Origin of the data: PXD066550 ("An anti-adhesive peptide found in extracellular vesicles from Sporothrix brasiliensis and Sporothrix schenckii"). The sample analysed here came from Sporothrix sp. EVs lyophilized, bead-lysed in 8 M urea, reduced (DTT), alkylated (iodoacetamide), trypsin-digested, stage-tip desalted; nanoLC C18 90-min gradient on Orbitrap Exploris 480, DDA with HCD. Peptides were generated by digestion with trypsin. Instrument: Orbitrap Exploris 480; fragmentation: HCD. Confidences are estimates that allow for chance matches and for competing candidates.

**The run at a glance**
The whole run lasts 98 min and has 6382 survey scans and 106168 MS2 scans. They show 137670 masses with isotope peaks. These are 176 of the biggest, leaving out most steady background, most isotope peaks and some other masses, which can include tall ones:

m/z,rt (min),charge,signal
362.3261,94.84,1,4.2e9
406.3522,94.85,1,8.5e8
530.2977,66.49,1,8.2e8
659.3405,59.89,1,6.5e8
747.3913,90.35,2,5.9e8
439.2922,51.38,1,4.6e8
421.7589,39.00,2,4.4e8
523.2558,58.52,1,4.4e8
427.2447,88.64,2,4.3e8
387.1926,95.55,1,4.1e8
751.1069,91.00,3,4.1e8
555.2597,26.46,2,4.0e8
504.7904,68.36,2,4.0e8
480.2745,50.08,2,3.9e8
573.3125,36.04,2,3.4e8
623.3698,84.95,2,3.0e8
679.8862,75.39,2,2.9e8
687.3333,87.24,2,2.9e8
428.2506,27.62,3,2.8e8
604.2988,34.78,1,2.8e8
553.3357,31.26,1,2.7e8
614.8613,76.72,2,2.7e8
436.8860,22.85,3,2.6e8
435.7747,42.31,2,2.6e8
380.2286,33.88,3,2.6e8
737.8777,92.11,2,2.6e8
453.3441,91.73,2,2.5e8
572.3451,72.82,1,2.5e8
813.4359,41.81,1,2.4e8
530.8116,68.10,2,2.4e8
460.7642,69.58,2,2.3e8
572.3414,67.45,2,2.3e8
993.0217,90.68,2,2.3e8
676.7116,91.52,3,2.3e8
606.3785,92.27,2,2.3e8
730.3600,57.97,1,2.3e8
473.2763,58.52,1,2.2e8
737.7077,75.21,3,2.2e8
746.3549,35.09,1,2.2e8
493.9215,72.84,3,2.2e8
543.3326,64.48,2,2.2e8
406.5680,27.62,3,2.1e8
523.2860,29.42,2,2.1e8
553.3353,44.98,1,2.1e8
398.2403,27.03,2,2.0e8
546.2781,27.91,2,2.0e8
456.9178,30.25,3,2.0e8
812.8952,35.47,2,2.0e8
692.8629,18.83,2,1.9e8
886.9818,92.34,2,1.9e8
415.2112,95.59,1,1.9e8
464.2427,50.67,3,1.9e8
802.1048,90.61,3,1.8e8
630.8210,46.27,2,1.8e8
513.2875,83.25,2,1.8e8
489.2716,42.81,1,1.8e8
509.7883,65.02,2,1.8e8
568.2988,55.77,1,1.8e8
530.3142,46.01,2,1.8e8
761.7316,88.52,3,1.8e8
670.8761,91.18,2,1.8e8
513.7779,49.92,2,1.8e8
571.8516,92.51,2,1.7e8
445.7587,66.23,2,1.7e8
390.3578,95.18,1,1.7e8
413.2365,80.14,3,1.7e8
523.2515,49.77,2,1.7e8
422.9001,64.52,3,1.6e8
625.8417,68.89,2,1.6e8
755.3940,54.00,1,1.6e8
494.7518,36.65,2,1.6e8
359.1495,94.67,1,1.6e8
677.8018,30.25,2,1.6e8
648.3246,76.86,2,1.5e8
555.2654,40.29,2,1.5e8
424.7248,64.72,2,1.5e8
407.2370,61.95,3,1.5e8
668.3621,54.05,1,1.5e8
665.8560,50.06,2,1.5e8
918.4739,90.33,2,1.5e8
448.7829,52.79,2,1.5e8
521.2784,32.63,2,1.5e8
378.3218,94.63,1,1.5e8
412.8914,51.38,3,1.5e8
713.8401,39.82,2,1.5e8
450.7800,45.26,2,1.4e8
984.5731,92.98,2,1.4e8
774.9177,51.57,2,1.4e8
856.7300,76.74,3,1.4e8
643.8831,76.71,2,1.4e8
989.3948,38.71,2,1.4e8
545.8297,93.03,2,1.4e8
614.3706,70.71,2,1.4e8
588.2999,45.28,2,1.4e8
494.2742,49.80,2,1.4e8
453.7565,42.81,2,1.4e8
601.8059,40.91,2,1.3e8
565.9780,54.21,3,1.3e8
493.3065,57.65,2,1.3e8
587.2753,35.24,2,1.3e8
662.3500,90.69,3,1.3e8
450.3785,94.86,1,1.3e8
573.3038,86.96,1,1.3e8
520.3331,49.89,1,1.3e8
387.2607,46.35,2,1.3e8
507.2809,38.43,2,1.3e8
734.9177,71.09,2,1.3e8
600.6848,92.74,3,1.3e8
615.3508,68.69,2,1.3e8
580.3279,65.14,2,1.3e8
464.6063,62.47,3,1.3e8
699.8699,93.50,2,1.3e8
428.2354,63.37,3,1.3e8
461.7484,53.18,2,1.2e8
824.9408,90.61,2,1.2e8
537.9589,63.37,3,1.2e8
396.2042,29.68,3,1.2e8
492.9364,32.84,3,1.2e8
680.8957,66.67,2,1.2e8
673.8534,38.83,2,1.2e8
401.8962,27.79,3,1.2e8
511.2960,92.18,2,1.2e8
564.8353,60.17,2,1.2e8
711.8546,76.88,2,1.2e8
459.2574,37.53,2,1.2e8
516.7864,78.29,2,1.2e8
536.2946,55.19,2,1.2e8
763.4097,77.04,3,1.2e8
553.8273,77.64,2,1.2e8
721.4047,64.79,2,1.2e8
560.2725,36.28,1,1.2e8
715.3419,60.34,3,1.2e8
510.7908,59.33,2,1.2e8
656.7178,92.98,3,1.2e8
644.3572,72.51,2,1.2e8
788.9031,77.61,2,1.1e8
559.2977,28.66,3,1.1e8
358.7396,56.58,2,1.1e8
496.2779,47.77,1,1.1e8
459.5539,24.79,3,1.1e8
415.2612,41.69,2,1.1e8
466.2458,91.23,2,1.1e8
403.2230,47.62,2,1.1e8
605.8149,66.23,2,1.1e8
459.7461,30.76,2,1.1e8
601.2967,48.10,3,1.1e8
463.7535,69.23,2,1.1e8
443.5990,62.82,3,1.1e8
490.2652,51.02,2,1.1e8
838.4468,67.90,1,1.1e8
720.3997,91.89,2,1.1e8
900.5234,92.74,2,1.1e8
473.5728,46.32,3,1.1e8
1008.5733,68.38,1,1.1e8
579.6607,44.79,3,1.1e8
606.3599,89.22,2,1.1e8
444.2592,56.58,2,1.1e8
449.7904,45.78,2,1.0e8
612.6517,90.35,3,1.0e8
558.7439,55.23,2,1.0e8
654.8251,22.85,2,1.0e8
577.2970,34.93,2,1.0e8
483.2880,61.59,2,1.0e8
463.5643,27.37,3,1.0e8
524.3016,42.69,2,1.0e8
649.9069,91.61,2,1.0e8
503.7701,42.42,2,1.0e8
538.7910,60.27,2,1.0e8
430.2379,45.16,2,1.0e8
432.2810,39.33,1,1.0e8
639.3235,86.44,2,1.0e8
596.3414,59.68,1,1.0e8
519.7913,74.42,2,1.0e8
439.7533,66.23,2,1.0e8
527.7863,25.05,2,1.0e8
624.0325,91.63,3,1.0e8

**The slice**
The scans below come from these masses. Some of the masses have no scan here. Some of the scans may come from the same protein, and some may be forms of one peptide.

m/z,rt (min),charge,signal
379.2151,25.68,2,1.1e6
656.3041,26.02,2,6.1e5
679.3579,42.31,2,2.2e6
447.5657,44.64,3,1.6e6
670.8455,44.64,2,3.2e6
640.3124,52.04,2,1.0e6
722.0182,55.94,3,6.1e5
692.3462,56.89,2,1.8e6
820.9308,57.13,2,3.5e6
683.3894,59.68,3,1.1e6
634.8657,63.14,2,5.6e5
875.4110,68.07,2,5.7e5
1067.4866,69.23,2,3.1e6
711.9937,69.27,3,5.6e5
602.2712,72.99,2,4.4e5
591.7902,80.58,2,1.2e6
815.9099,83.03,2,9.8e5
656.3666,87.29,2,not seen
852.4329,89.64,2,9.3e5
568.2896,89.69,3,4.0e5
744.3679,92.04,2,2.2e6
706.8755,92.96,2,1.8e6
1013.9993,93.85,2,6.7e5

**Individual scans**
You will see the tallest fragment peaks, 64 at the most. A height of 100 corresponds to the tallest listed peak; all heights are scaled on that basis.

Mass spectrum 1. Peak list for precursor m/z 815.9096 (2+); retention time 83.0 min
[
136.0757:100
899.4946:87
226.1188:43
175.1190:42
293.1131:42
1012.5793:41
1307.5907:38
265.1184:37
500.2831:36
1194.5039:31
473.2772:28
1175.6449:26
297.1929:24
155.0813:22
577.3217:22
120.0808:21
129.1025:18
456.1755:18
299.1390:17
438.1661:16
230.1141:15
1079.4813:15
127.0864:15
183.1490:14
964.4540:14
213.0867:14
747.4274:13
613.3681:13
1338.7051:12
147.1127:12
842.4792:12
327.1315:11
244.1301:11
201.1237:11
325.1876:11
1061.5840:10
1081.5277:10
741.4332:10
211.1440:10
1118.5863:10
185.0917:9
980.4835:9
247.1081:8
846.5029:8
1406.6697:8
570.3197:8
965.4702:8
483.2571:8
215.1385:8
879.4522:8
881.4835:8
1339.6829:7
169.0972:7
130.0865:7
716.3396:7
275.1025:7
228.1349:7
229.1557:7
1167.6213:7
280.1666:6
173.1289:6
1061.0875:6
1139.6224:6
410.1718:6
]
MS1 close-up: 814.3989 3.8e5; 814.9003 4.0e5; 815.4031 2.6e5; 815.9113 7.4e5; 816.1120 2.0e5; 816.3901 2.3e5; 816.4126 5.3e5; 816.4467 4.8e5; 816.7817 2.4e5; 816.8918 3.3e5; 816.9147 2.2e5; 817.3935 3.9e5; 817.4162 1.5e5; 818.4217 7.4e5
Rank 1: EYYYLGTQLPLDR [firm]
Labelled peaks:
175.1190	y1
500.2831	y4
613.3681	y5
741.4332	y6
842.4792	y7
899.4946	y8
1012.5793	y9
1175.6449	y10
1338.7051	y11
293.1131	b2
456.1755	b3
483.2571	y4-NH3
881.4835	y8-H2O
275.1025	b2-H2O
438.1661	b3-H2O
265.1184	a2
183.1490	LP-CO internal
211.1440	LP internal
230.1141	TQ internal
299.1390	YY-CO internal
327.1315	YY internal
136.0757	Y immonium
Probably co-isolated: GPAVLDDFTASYGYR/2 at m/z 816.39, with b2 155.0813, b3 226.1188, b4 325.1876, y6 716.3396, y8 964.4540, y9 1079.4813, y10 1194.5039, y11 1307.5907

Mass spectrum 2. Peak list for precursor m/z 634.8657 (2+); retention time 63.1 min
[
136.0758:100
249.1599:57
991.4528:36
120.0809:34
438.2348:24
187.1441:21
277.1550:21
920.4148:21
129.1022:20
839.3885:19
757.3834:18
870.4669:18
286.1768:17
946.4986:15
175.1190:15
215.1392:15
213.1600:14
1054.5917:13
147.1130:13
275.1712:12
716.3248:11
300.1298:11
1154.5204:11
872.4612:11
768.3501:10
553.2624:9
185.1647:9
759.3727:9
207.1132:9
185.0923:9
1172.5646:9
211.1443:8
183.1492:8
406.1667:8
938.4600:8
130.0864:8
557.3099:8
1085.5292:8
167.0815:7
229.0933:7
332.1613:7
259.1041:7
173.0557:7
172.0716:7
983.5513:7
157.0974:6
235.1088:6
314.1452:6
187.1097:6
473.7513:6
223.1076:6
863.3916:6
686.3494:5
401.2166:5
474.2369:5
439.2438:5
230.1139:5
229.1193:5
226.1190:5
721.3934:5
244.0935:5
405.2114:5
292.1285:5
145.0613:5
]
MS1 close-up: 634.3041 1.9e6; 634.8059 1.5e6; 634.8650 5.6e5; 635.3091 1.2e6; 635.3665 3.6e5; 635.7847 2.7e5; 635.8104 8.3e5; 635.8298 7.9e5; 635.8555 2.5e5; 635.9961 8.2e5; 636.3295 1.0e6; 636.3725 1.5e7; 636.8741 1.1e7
Rank 1: TIAIIAEGVPER [firm]
Labelled peaks:
175.1190	y1
401.2166	y3
557.3099	y5
686.3494	y6
757.3834	y7
870.4669	y8
983.5513	y9
1054.5917	y10
215.1392	b2
286.1768	b3
187.1441	a2

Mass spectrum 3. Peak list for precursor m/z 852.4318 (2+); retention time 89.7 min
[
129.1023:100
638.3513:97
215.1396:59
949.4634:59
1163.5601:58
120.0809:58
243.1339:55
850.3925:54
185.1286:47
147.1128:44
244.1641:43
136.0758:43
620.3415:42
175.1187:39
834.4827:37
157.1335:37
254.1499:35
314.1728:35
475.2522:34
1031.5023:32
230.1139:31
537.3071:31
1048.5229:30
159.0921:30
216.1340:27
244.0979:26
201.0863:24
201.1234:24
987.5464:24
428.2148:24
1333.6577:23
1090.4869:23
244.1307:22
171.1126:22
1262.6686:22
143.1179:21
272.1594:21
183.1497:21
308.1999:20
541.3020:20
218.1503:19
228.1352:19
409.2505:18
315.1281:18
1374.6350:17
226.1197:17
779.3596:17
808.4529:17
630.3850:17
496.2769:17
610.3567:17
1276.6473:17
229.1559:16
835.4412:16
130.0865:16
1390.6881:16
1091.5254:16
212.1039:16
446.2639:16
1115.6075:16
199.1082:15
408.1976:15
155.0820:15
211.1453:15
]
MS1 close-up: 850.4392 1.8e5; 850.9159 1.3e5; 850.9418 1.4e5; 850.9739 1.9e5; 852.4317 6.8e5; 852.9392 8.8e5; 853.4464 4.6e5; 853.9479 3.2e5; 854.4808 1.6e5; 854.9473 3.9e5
Rank 1: SKIDDLPFYC(+57.02)IGFK picked at isotope +1 [tentative]; alternatively AVTVPELTQQMFDPK [speculative]
Labelled peaks for the leading candidate:
147.1128	y1
1031.5023	y8
1374.6350	y11
216.1340	b2
129.1023	y1-H2O
130.0865	y1-NH3
199.1082	b2-NH3
120.0809	F immonium
136.0758	Y immonium

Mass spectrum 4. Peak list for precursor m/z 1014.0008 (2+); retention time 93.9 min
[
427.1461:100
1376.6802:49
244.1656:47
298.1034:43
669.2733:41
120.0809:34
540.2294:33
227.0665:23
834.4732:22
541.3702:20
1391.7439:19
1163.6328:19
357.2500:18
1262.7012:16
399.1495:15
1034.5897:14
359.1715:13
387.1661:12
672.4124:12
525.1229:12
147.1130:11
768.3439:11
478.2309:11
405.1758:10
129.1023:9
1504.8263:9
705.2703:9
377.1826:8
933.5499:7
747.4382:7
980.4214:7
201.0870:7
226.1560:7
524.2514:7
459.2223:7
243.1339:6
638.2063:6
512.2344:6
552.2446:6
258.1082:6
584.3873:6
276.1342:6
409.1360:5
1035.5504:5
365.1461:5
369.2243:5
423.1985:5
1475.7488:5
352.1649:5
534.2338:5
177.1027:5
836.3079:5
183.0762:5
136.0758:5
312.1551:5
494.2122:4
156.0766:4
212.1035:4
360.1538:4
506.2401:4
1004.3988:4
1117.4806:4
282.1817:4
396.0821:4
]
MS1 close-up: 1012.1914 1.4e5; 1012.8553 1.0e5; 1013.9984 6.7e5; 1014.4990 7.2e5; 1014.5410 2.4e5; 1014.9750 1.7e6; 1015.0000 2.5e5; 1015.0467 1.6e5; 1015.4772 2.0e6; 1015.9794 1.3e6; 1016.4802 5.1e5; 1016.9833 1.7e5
Rank 1: EAGFFVPDTFEDMPALLK [good]
Labelled peaks:
147.1130	y1
541.3702	y5
672.4124	y6
1376.6802	y12
1475.7488	y13
201.0870	b2
258.1082	b3
405.1758	b4
552.2446	b5
129.1023	y1-H2O
183.0762	b2-H2O
387.1661	b4-H2O
534.2338	b5-H2O
377.1826	a4
524.2514	a5
276.1342	AGF internal
282.1817	PAL internal
312.1551	VPD internal
352.1649	GFF internal
459.2223	FVPD internal
705.2703	PDTFED internal
120.0809	F immonium

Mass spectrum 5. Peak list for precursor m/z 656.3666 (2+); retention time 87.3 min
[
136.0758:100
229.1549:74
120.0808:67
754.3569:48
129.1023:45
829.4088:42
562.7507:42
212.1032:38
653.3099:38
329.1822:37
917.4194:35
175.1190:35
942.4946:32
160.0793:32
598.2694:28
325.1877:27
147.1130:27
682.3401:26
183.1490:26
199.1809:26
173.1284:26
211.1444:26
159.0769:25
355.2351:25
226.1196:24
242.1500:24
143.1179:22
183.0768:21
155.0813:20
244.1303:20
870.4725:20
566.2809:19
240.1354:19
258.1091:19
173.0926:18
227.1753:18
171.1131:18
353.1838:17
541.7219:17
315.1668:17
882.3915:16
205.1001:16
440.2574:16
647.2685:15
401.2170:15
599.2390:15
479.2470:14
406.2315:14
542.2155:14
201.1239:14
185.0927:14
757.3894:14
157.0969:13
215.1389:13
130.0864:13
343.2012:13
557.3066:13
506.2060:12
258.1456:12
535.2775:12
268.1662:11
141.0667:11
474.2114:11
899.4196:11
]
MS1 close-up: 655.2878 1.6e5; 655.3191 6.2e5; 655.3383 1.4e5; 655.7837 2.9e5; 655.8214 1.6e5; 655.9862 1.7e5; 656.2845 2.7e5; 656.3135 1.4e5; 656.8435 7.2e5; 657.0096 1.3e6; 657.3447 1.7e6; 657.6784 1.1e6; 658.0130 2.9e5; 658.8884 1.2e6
Rank 1: (+43.01)-TIAIIAEGVPER [tentative]
Labelled peaks:
175.1190	y1
401.2170	y3
557.3066	y5
757.3894	y7
870.4725	y8
258.1456	b2
329.1822	b3
240.1354	b2-H2O

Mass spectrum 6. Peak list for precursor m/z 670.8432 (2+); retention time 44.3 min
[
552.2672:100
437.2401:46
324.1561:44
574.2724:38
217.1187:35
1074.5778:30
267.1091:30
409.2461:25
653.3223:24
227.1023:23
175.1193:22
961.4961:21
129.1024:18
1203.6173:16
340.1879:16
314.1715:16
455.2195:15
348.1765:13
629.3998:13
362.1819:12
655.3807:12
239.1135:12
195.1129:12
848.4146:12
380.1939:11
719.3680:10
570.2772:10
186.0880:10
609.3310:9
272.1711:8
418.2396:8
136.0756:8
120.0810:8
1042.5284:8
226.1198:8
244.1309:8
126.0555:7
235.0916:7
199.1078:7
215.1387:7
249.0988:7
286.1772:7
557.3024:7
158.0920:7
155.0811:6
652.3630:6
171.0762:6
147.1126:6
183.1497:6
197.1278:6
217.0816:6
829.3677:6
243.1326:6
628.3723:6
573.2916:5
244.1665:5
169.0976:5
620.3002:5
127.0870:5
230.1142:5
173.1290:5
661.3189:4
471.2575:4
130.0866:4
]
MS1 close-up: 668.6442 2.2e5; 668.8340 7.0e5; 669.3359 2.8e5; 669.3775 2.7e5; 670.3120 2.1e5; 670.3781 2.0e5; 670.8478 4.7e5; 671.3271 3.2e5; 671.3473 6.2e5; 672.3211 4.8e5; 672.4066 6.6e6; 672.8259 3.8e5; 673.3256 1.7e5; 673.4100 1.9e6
Rank 1: HEILEVSDVSGR [firm]
Labelled peaks:
175.1193	y1
418.2396	y4
620.3002	y6
719.3680	y7
848.4146	y8
961.4961	y9
1074.5778	y10
1203.6173	y11
267.1091	b2
380.1939	b3
158.0920	y1-NH3
249.0988	b2-H2O
362.1819	b3-H2O
239.1135	a2
226.1198	VSG-H2O internal
244.1309	VSG internal

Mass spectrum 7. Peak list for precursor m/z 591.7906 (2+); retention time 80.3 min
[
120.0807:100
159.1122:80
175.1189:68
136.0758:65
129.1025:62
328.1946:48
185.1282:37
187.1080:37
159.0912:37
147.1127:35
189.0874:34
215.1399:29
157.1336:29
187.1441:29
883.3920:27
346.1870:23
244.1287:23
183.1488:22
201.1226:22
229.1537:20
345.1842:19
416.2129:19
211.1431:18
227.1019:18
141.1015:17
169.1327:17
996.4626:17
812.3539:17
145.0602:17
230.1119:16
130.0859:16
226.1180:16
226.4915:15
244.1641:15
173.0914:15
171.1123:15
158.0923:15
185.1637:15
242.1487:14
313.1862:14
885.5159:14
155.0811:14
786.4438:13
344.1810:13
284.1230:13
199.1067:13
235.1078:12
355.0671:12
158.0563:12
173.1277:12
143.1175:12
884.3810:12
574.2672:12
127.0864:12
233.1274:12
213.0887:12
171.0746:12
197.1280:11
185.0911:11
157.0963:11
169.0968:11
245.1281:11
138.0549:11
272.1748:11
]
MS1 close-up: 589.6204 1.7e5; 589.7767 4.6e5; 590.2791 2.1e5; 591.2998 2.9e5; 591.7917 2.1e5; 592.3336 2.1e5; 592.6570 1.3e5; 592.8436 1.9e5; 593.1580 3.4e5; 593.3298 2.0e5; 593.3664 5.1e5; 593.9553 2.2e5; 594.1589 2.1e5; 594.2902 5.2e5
Rank 1: SVLAEFEEMK [good]
Labelled peaks:
147.1127	y1
812.3539	y6
883.3920	y7
996.4626	y8
187.1080	b2
129.1025	y1-H2O
130.0859	y1-NH3
169.0968	b2-H2O
159.1122	a2
120.0807	F immonium

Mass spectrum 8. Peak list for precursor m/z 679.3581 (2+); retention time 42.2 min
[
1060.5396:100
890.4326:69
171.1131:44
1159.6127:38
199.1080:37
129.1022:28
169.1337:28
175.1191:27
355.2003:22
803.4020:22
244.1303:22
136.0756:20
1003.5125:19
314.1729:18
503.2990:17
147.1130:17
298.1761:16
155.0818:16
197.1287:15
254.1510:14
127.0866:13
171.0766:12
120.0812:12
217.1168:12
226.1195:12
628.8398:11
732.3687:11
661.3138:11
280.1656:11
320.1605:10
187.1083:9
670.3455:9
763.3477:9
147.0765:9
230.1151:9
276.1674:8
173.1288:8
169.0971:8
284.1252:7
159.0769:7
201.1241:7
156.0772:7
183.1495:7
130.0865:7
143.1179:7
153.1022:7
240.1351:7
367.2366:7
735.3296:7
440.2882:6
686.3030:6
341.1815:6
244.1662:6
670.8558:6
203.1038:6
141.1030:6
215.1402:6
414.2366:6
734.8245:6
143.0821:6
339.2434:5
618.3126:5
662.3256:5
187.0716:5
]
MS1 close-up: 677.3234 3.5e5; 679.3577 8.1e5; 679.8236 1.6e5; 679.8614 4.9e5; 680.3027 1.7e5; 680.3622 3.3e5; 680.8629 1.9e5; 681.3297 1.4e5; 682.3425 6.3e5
Rank 1: TPVGLSANDNITR [firm]
Labelled peaks:
175.1191	y1
276.1674	y2
503.2990	y4
618.3126	y5
732.3687	y6
803.4020	y7
890.4326	y8
1003.5125	y9
1060.5396	y10
1159.6127	y11
628.8398	y12^2
199.1080	b2
298.1761	b3
355.2003	b4
280.1656	b3-H2O
171.1131	a2
670.3455	p-H2O^2
670.8558	p-NH3^2
159.0769	SA internal
169.1337	PV-CO internal
173.1288	LS-CO internal
197.1287	PV internal
201.1241	LS internal
215.1402	IT internal
254.1510	PVG internal
367.2366	PVGL internal

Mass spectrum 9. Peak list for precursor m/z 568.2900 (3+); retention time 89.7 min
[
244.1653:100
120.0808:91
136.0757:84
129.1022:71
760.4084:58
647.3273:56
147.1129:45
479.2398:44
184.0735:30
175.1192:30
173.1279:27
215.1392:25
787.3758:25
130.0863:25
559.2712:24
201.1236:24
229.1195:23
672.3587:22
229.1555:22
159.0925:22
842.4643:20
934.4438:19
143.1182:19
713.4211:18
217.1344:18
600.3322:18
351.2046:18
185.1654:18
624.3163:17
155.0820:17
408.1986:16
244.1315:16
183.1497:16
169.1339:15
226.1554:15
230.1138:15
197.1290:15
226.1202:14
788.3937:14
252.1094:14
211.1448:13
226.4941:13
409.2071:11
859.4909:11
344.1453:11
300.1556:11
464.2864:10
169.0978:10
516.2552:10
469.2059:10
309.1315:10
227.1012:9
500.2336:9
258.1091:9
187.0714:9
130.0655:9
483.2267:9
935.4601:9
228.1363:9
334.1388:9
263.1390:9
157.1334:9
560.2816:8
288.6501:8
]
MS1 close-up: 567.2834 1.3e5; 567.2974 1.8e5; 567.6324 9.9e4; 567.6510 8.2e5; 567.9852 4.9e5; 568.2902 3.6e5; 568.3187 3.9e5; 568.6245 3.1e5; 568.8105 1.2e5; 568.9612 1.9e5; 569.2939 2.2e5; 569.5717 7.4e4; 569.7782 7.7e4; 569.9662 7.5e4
Rank 1: SKIDDLPFYC(+57.02)IGFK [firm]
Labelled peaks:
147.1129	y1
351.2046	y3
464.2864	y4
624.3163	y5
787.3758	y6
934.4438	y7
516.2552	y8^2
559.2712	b5
672.3587	b6
129.1022	y1-H2O
130.0863	y1-NH3
344.1453	IDD internal
120.0808	F immonium
136.0757	Y immonium

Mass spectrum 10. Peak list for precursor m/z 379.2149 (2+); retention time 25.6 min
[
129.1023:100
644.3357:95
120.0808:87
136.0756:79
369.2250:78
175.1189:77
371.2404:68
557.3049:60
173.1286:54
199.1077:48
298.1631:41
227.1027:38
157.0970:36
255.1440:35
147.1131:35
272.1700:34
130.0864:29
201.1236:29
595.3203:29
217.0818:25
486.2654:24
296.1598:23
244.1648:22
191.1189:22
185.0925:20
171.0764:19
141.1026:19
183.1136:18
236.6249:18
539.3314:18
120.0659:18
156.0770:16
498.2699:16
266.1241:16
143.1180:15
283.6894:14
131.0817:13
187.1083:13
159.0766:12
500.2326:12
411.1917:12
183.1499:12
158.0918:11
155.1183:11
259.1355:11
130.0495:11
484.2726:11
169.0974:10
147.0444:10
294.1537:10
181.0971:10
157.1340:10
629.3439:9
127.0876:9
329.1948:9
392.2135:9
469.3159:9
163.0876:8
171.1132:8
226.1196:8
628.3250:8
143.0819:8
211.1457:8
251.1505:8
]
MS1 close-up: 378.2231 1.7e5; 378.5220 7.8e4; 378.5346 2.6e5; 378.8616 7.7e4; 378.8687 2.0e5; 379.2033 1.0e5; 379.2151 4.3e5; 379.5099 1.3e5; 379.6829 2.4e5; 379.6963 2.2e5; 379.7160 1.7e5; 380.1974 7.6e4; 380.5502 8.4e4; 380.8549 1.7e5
Rank 1: LSADVPR [firm]
Labelled peaks:
175.1189	y1
272.1700	y2
371.2404	y3
557.3049	y5
644.3357	y6
201.1236	b2
158.0918	y1-NH3
255.1440	y2-NH3
183.1136	b2-H2O
173.1286	a2
244.1648	a3

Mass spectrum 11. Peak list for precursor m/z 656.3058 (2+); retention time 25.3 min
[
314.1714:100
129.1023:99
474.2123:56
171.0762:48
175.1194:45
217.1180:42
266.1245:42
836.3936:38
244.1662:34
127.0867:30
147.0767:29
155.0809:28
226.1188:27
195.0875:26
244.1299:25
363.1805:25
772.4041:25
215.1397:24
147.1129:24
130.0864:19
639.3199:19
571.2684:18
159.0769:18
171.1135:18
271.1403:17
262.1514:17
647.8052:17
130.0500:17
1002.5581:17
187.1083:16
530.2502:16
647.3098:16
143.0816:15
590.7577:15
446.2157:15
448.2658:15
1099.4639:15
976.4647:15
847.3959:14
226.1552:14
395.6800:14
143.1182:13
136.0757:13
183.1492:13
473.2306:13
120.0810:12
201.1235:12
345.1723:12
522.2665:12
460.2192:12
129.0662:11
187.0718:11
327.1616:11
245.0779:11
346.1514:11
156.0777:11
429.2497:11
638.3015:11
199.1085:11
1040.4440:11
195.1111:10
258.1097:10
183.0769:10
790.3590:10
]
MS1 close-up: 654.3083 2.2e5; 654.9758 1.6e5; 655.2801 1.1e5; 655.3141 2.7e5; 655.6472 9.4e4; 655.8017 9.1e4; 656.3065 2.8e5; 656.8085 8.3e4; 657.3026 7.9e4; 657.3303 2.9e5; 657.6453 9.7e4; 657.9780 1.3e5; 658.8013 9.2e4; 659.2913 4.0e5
Rank 1: IGTGM(+15.99)GEQM(+15.99)LSR [firm]
Labelled peaks:
175.1194	y1
262.1514	y2
522.2665	y4
836.3936	y7
1040.4440	y9
171.1135	b2
590.7577	y11-H2O^2
143.1182	a2
244.1662	a3
647.3098	p-H2O^2

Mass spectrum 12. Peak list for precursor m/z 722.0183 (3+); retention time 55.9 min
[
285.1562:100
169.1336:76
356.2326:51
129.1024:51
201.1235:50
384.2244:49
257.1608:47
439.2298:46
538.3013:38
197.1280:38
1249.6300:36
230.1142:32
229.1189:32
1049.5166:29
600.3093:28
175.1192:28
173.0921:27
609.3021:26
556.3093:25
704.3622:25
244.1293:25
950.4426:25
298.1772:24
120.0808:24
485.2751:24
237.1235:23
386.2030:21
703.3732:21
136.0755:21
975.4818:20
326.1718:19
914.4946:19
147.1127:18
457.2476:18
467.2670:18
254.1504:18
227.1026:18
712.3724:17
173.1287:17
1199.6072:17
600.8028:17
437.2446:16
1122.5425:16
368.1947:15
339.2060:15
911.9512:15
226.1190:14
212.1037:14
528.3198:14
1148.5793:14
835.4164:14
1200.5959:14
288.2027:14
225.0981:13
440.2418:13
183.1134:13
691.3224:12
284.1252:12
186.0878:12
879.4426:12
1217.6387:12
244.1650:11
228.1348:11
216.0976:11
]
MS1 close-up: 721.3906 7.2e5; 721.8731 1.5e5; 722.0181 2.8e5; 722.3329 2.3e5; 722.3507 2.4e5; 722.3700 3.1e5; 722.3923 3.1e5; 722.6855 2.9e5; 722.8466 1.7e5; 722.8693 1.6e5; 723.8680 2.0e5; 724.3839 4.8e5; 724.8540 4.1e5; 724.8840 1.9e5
Rank 1: VENPEVVQM(+15.99)FGGNSDKLER [tentative]
Labelled peaks:
175.1192	y1
975.4818	y9
1122.5425	y10
229.1189	b2
528.3198	y4-NH3
201.1235	a2
120.0808	F immonium

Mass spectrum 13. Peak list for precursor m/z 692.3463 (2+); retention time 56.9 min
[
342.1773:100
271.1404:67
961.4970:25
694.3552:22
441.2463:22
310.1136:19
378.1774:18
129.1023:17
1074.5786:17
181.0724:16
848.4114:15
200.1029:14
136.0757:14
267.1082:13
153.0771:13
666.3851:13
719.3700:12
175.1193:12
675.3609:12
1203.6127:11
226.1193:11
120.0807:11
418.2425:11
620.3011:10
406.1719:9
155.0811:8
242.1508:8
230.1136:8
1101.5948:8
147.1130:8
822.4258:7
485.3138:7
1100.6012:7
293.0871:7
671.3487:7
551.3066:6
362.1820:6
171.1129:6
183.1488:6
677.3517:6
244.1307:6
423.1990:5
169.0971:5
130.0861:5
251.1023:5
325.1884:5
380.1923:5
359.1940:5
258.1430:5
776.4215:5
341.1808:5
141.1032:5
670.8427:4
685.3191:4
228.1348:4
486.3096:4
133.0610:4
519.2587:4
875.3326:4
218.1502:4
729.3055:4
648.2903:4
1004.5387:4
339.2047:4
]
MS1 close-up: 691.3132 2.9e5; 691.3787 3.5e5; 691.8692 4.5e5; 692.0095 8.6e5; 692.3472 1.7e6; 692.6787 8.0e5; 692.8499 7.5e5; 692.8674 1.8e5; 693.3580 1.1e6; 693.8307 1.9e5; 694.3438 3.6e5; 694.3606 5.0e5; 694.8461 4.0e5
Relative to scan 6, the neutral mass is about 43.01 Da heavier. Recurring here: that scan's y1, y4, y6, y7, y8, y9, y10 and y11. Moved by the same mass: scan 6's b2 to 310.1136, b3 to 423.1990.
Rank 1: (+43.01)-HEILEVSDVSGR [good]
Labelled peaks:
175.1193	y1
418.2425	y4
620.3011	y6
719.3700	y7
848.4114	y8
961.4970	y9
1074.5786	y10
1203.6127	y11
181.0724	b1
310.1136	b2
423.1990	b3
153.0771	a1
226.1193	VSG-H2O internal
244.1307	VSG internal

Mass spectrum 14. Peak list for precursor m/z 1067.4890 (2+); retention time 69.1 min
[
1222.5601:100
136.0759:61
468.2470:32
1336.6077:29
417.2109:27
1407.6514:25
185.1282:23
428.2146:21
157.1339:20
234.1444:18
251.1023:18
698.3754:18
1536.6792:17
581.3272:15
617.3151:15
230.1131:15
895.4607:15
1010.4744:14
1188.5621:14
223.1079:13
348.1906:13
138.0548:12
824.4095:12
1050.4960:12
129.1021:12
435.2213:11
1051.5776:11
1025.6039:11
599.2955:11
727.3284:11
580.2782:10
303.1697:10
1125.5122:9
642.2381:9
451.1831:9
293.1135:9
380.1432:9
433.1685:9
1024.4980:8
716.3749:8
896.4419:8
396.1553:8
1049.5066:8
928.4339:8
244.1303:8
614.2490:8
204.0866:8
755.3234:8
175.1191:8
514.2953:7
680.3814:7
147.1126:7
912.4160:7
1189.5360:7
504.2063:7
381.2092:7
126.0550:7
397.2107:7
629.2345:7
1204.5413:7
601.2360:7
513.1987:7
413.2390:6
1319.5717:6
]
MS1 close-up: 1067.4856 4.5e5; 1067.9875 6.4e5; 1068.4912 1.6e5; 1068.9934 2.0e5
Rank 1: AIYSYEANPDDANEISFSK [firm]
Labelled peaks:
147.1126	y1
234.1444	y2
381.2092	y3
468.2470	y4
581.3272	y5
824.4095	y7
895.4607	y8
1010.4744	y9
1125.5122	y10
1222.5601	y11
1336.6077	y12
1407.6514	y13
1536.6792	y14
185.1282	b2
348.1906	b3
435.2213	b4
727.3284	b6
912.4160	b8
129.1021	y1-H2O
1204.5413	y11-H2O
1319.5717	y12-NH3
417.2109	b4-H2O
580.2782	b5-H2O
157.1339	a2
223.1079	YS-CO internal
251.1023	YS internal
293.1135	YE internal
380.1432	SYE internal
428.2146	ANEI internal
451.1831	SYEA internal
642.2381	PDDANE internal
136.0759	Y immonium

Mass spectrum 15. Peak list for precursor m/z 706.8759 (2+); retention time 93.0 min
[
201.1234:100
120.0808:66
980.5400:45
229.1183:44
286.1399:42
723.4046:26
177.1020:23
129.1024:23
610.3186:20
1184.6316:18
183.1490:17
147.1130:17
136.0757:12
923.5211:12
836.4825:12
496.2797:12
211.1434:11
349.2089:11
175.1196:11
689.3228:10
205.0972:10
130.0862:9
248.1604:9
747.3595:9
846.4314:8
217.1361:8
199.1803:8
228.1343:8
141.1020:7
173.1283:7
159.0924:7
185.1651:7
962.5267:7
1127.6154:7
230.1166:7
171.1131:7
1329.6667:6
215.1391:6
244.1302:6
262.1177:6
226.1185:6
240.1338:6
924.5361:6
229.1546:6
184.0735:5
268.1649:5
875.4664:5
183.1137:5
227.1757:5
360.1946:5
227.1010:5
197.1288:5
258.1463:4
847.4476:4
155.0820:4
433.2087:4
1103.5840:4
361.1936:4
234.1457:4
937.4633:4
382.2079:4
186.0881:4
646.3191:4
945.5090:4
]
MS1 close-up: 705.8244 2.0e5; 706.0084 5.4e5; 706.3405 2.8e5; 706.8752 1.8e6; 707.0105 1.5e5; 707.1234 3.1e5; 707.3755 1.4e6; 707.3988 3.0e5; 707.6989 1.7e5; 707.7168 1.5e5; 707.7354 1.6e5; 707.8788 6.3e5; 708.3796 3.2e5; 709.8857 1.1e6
Rank 1: DLGFGSILNFTTK [firm]
Labelled peaks:
147.1130	y1
248.1604	y2
349.2089	y3
496.2797	y4
610.3186	y5
723.4046	y6
836.4825	y7
923.5211	y8
980.5400	y9
1127.6154	y10
1184.6316	y11
229.1183	b2
286.1399	b3
433.2087	b4
129.1024	y1-H2O
130.0862	y1-NH3
962.5267	y9-H2O
201.1234	a2
258.1463	a3
171.1131	LG internal
177.1020	GF-CO internal
199.1803	IL-CO internal
205.0972	GF internal
227.1757	IL internal
228.1343	LN internal
262.1177	NF internal
120.0808	F immonium

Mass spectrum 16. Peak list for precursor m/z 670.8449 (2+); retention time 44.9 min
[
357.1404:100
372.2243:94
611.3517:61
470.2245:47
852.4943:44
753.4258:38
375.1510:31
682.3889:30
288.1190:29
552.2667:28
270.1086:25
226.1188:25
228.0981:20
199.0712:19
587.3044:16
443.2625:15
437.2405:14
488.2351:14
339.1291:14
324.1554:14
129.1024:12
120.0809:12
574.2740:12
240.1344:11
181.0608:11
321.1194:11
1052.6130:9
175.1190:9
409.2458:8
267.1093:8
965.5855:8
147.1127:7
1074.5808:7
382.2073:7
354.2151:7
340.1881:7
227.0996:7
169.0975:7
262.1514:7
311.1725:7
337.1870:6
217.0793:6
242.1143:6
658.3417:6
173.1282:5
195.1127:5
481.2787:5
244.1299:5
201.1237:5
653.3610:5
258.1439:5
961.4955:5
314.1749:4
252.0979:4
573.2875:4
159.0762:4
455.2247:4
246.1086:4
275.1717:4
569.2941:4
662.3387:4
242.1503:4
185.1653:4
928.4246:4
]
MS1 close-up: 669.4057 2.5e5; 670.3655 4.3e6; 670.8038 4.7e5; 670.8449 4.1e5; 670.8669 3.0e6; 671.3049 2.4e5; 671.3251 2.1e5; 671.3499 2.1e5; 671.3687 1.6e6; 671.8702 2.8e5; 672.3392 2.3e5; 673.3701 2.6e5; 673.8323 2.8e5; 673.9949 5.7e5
The same precursor as scan 6. Shared peaks include scan 6's b2, y1, y9 and y10.
Rank 1: HEILEVSDVSGR [good]
Labelled peaks:
175.1190	y1
961.4955	y9
1074.5808	y10
267.1093	b2
662.3387	p-NH3^2

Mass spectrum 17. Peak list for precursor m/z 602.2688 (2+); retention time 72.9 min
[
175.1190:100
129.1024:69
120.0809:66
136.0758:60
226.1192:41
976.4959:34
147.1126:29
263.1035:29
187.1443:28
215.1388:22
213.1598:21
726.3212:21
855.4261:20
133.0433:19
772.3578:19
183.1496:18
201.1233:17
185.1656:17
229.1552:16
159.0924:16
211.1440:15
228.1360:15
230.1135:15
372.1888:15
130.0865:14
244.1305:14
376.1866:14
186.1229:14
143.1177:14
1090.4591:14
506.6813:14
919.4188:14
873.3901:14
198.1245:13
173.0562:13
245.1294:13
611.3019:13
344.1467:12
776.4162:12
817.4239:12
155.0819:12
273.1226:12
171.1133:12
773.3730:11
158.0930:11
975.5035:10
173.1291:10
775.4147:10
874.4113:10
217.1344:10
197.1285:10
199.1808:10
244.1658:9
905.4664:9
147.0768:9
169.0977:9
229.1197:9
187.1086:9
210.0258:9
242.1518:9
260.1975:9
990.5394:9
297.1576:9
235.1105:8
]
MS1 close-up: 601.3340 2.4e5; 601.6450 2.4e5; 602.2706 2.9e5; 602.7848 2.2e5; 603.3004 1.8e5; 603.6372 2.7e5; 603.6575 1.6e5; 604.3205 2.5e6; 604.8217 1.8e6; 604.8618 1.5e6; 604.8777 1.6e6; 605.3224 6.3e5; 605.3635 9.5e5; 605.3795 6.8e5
Rank 1: LGC(+57.02)FDTFMGR [firm]
Labelled peaks:
175.1190	y1
611.3019	y5
726.3212	y6
873.3901	y7
1090.4591	y9
171.1133	b2
158.0930	y1-NH3
143.1177	a2
120.0809	F immonium
133.0433	C(cam) immonium

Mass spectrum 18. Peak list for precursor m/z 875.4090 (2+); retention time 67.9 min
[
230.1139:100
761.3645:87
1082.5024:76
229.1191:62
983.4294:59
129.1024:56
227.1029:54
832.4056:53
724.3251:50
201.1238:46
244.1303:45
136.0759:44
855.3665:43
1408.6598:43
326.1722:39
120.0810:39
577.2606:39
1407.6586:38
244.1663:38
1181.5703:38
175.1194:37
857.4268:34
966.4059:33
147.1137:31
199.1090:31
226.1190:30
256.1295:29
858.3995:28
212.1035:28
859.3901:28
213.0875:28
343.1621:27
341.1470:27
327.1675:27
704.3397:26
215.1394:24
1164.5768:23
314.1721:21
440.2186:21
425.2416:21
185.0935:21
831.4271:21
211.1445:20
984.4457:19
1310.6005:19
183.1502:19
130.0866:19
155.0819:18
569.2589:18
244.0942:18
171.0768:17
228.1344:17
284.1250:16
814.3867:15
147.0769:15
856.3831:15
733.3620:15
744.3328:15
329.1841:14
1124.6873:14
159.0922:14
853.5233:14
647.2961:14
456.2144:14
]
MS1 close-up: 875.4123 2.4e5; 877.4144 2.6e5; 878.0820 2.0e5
Rank 1: VENPEVVQMFGGNSDK [firm]
Labelled peaks:
147.1137	y1
577.2606	y6
724.3251	y7
855.3665	y8
983.4294	y9
1082.5024	y10
1181.5703	y11
1310.6005	y12
1407.6586	y13
704.3397	y13^2
761.3645	y14^2
229.1191	b2
343.1621	b3
440.2186	b4
569.2589	b5
129.1024	y1-H2O
130.0866	y1-NH3
244.1303	y2-H2O
966.4059	y9-NH3
647.2961	y12-NH3^2
201.1238	a2
199.1090	PE-CO internal
212.1035	NP internal
227.1029	PE internal
228.1344	VQ internal
244.0942	EN internal
326.1722	PEV internal
341.1470	ENP internal
425.2416	PEVV internal
120.0810	F immonium
1408.6598	y13 M+1

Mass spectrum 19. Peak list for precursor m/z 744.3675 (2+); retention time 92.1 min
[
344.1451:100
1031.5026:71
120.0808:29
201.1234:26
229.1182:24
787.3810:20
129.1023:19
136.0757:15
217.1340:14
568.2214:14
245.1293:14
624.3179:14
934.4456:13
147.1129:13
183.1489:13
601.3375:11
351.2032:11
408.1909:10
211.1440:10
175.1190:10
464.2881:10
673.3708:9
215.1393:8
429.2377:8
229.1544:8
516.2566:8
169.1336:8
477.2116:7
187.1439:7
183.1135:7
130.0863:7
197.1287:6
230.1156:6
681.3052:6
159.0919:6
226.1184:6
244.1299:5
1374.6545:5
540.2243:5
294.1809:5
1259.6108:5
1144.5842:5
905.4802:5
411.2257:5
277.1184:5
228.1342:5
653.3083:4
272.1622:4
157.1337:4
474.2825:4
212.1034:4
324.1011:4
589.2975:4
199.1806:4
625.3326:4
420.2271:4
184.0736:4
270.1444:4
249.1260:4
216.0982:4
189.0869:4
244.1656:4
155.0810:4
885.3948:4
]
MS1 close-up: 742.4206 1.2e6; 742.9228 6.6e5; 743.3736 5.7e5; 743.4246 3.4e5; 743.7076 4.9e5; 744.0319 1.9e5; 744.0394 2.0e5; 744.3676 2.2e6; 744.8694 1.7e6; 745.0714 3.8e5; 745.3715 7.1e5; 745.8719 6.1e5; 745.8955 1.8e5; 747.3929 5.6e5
Relative to scan 9, the neutral mass is about 215.13 Da lighter. Recurring here: that scan's y1, y3, y4, y5, y6, y7 and y8^2. Shifted by that mass: that scan's b5 to 344.1451 (b3 here).
Rank 1: IDDLPFYC(+57.02)IGFK [firm]
Labelled peaks:
147.1129	y1
294.1809	y2
351.2032	y3
464.2881	y4
624.3179	y5
787.3810	y6
934.4456	y7
1031.5026	y8
516.2566	y8^2
1144.5842	y9
1259.6108	y10
229.1182	b2
344.1451	b3
129.1023	y1-H2O
130.0863	y1-NH3
201.1234	a2
183.1489	LP-CO internal
211.1440	LP internal
217.1340	PF-CO internal
245.1293	PF internal
324.1011	YC(+57.02) internal
408.1909	PFY internal
568.2214	PFYC(+57.02) internal
681.3052	PFYC(+57.02)I internal
120.0808	F immonium
136.0757	Y immonium

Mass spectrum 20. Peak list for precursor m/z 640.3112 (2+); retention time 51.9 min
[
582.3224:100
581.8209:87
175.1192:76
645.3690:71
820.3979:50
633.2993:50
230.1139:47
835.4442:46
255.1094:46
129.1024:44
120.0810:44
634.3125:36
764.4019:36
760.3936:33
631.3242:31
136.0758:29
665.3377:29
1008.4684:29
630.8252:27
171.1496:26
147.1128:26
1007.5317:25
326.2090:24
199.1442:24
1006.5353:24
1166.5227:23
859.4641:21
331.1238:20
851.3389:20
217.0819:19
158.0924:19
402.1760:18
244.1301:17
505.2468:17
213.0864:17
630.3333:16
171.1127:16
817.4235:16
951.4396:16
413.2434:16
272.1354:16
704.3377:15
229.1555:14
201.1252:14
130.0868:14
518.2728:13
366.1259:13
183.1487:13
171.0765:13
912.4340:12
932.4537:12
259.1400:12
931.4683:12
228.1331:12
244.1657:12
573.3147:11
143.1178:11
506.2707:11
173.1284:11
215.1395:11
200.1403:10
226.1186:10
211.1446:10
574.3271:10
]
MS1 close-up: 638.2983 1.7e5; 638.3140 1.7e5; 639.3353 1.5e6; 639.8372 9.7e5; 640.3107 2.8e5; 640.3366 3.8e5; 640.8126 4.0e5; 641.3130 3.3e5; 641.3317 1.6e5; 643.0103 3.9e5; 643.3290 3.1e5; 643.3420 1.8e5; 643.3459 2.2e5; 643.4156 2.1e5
Against scan 11, this peptide measures about 31.99 Da lighter. The peaks in common include that scan's b2 and y1. Shifted by that mass: scan 11's y9 to 1008.4684.
Rank 1: IGTGMGEQMLSR [firm]
Labelled peaks:
175.1192	y1
506.2707	y4
820.3979	y7
951.4396	y8
1008.4684	y9
1166.5227	y11
171.1127	b2
158.0924	y1-NH3
143.1178	a2
244.1657	a3
Probably co-isolated: DRFVDALNATR/2 at m/z 639.33, with b2 272.1354, b4 518.2728, y5 574.3271, b5 633.2993, y6 645.3690, b6 704.3377, y7 760.3936, b7 817.4235, y8 859.4641, b8 931.4683, y9 1006.5353

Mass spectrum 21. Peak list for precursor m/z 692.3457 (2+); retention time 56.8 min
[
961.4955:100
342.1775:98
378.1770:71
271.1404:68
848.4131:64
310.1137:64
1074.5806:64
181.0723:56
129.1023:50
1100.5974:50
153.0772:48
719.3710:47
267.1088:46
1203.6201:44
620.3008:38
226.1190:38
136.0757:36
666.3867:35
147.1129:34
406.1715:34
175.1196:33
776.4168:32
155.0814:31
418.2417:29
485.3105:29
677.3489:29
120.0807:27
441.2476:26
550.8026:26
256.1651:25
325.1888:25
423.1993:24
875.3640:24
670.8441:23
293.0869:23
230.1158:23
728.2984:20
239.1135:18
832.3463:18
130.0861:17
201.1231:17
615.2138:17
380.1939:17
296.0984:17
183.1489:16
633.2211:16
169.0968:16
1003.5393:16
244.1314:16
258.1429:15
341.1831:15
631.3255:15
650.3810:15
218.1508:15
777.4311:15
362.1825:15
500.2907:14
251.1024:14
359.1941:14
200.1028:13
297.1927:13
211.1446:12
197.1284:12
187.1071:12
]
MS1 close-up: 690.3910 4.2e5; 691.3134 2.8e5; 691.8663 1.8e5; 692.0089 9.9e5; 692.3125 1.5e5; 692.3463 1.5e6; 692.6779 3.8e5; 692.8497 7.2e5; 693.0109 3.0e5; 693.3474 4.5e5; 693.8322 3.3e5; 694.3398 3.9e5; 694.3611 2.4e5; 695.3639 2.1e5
The same precursor as scan 13 and at about the same time. The peaks in common include that scan's y1, y4, y6, y7, y8, y9, y10 and y11.
Rank 1: (+43.01)-HEILEVSDVSGR [good]
Labelled peaks:
175.1196	y1
418.2417	y4
620.3008	y6
719.3710	y7
848.4131	y8
961.4955	y9
1074.5806	y10
1203.6201	y11
181.0723	b1
310.1137	b2
423.1993	b3
153.0772	a1
226.1190	VSG-H2O internal
244.1314	VSG internal

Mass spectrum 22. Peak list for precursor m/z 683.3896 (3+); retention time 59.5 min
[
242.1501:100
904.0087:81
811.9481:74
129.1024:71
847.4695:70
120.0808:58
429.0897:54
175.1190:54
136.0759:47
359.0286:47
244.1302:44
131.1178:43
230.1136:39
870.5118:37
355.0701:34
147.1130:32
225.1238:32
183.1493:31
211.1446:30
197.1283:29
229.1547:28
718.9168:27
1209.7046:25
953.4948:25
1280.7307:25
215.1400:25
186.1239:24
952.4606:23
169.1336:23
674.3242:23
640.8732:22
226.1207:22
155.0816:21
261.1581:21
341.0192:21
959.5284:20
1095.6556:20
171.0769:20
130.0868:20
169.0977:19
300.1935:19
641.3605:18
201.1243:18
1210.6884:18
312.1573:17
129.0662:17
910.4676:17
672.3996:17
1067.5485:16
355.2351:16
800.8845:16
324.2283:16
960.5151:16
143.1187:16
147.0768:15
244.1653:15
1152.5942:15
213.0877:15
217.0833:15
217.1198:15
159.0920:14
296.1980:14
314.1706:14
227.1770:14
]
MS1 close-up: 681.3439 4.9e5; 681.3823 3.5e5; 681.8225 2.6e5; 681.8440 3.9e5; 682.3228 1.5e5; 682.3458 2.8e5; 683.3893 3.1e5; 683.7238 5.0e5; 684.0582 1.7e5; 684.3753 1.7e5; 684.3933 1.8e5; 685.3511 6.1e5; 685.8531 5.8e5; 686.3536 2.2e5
Rank 1: IQLAGEGVAGGPKPTPLSVTR [firm]
Labelled peaks:
175.1190	y1
672.3996	y6
870.5118	y8
1095.6556	y10
1209.7046	y12
1280.7307	y13
640.8732	y13^2
718.9168	y15^2
811.9481	y17^2
847.4695	y18^2
904.0087	y19^2
242.1501	b2
355.2351	b3
953.4948	b11
959.5284	y20-NH3^2
225.1238	b2-NH3
300.1935	LSV internal

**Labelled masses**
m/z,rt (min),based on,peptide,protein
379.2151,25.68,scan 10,LSADVPR,FKS1
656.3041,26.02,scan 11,IGTGM(+15.99)GEQM(+15.99)LSR,FKS1
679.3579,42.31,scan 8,TPVGLSANDNITR,acl1
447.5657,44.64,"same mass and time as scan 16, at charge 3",HEILEVSDVSGR,SHO1
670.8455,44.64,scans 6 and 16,HEILEVSDVSGR,SHO1
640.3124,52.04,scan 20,IGTGMGEQMLSR,FKS1
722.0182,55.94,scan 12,VENPEVVQM(+15.99)FGGNSDKLER (uncertain),"FKS1, if the peptide is right"
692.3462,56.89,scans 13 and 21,(+43.01)-HEILEVSDVSGR,SHO1
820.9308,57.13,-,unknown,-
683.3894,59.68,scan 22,IQLAGEGVAGGPKPTPLSVTR,MIC33
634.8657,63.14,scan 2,TIAIIAEGVPER,acl1
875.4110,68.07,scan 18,VENPEVVQMFGGNSDK,FKS1
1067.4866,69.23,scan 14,AIYSYEANPDDANEISFSK,SHO1
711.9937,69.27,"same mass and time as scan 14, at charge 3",AIYSYEANPDDANEISFSK,SHO1
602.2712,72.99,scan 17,LGC(+57.02)FDTFMGR,MIC33
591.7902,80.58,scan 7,SVLAEFEEMK,FKS1
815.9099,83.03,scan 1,EYYYLGTQLPLDR,FKS1
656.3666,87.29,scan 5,(+43.01)-TIAIIAEGVPER (only a guess),"acl1, if the peptide is right"
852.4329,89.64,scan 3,SKIDDLPFYC(+57.02)IGFK picked at isotope +1 (uncertain),"FKS1, if the peptide is right"
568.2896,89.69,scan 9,SKIDDLPFYC(+57.02)IGFK,FKS1
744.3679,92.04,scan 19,IDDLPFYC(+57.02)IGFK,FKS1
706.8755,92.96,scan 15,DLGFGSILNFTTK,FKS1
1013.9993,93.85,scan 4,EAGFFVPDTFEDMPALLK,a variant or close relative of acl1

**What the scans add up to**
- Scans 1, 7, 9, 10, 11, 15, 18, 19 and 20: 8 peptides of 1,3-beta-glucan synthase (FKS1, A0ABP0BC61, Sporothrix eucalyptigena). These scans cover residues 974-987, 1028-1043, 1175-1184, 1304-1341 and 1603-1609 of its 1940 residues. Scans 3 and 12 may belong here too.
- Scans 2, 4 and 8: 3 peptides of ATP citrate synthase (acl1, A0ABP0CDR1, Sporothrix eucalyptigena) or of its close relatives. Scan 5 may belong here too.
- Scans 6, 13, 14, 16 and 21: 2 peptides of Transmembrane osmosensor (SHO1, A0ABP0BZB9, Sporothrix eucalyptigena). These scans cover residues 244-274 of its 296 residues.
- Scans 17 and 22: 2 peptides of Mitochondrial 2-oxoglutarate/malate carrier protein (MIC33, A0ABP0BMU9, Sporothrix eucalyptigena). These scans cover residues 74-94 and 124-133 of its 321 residues.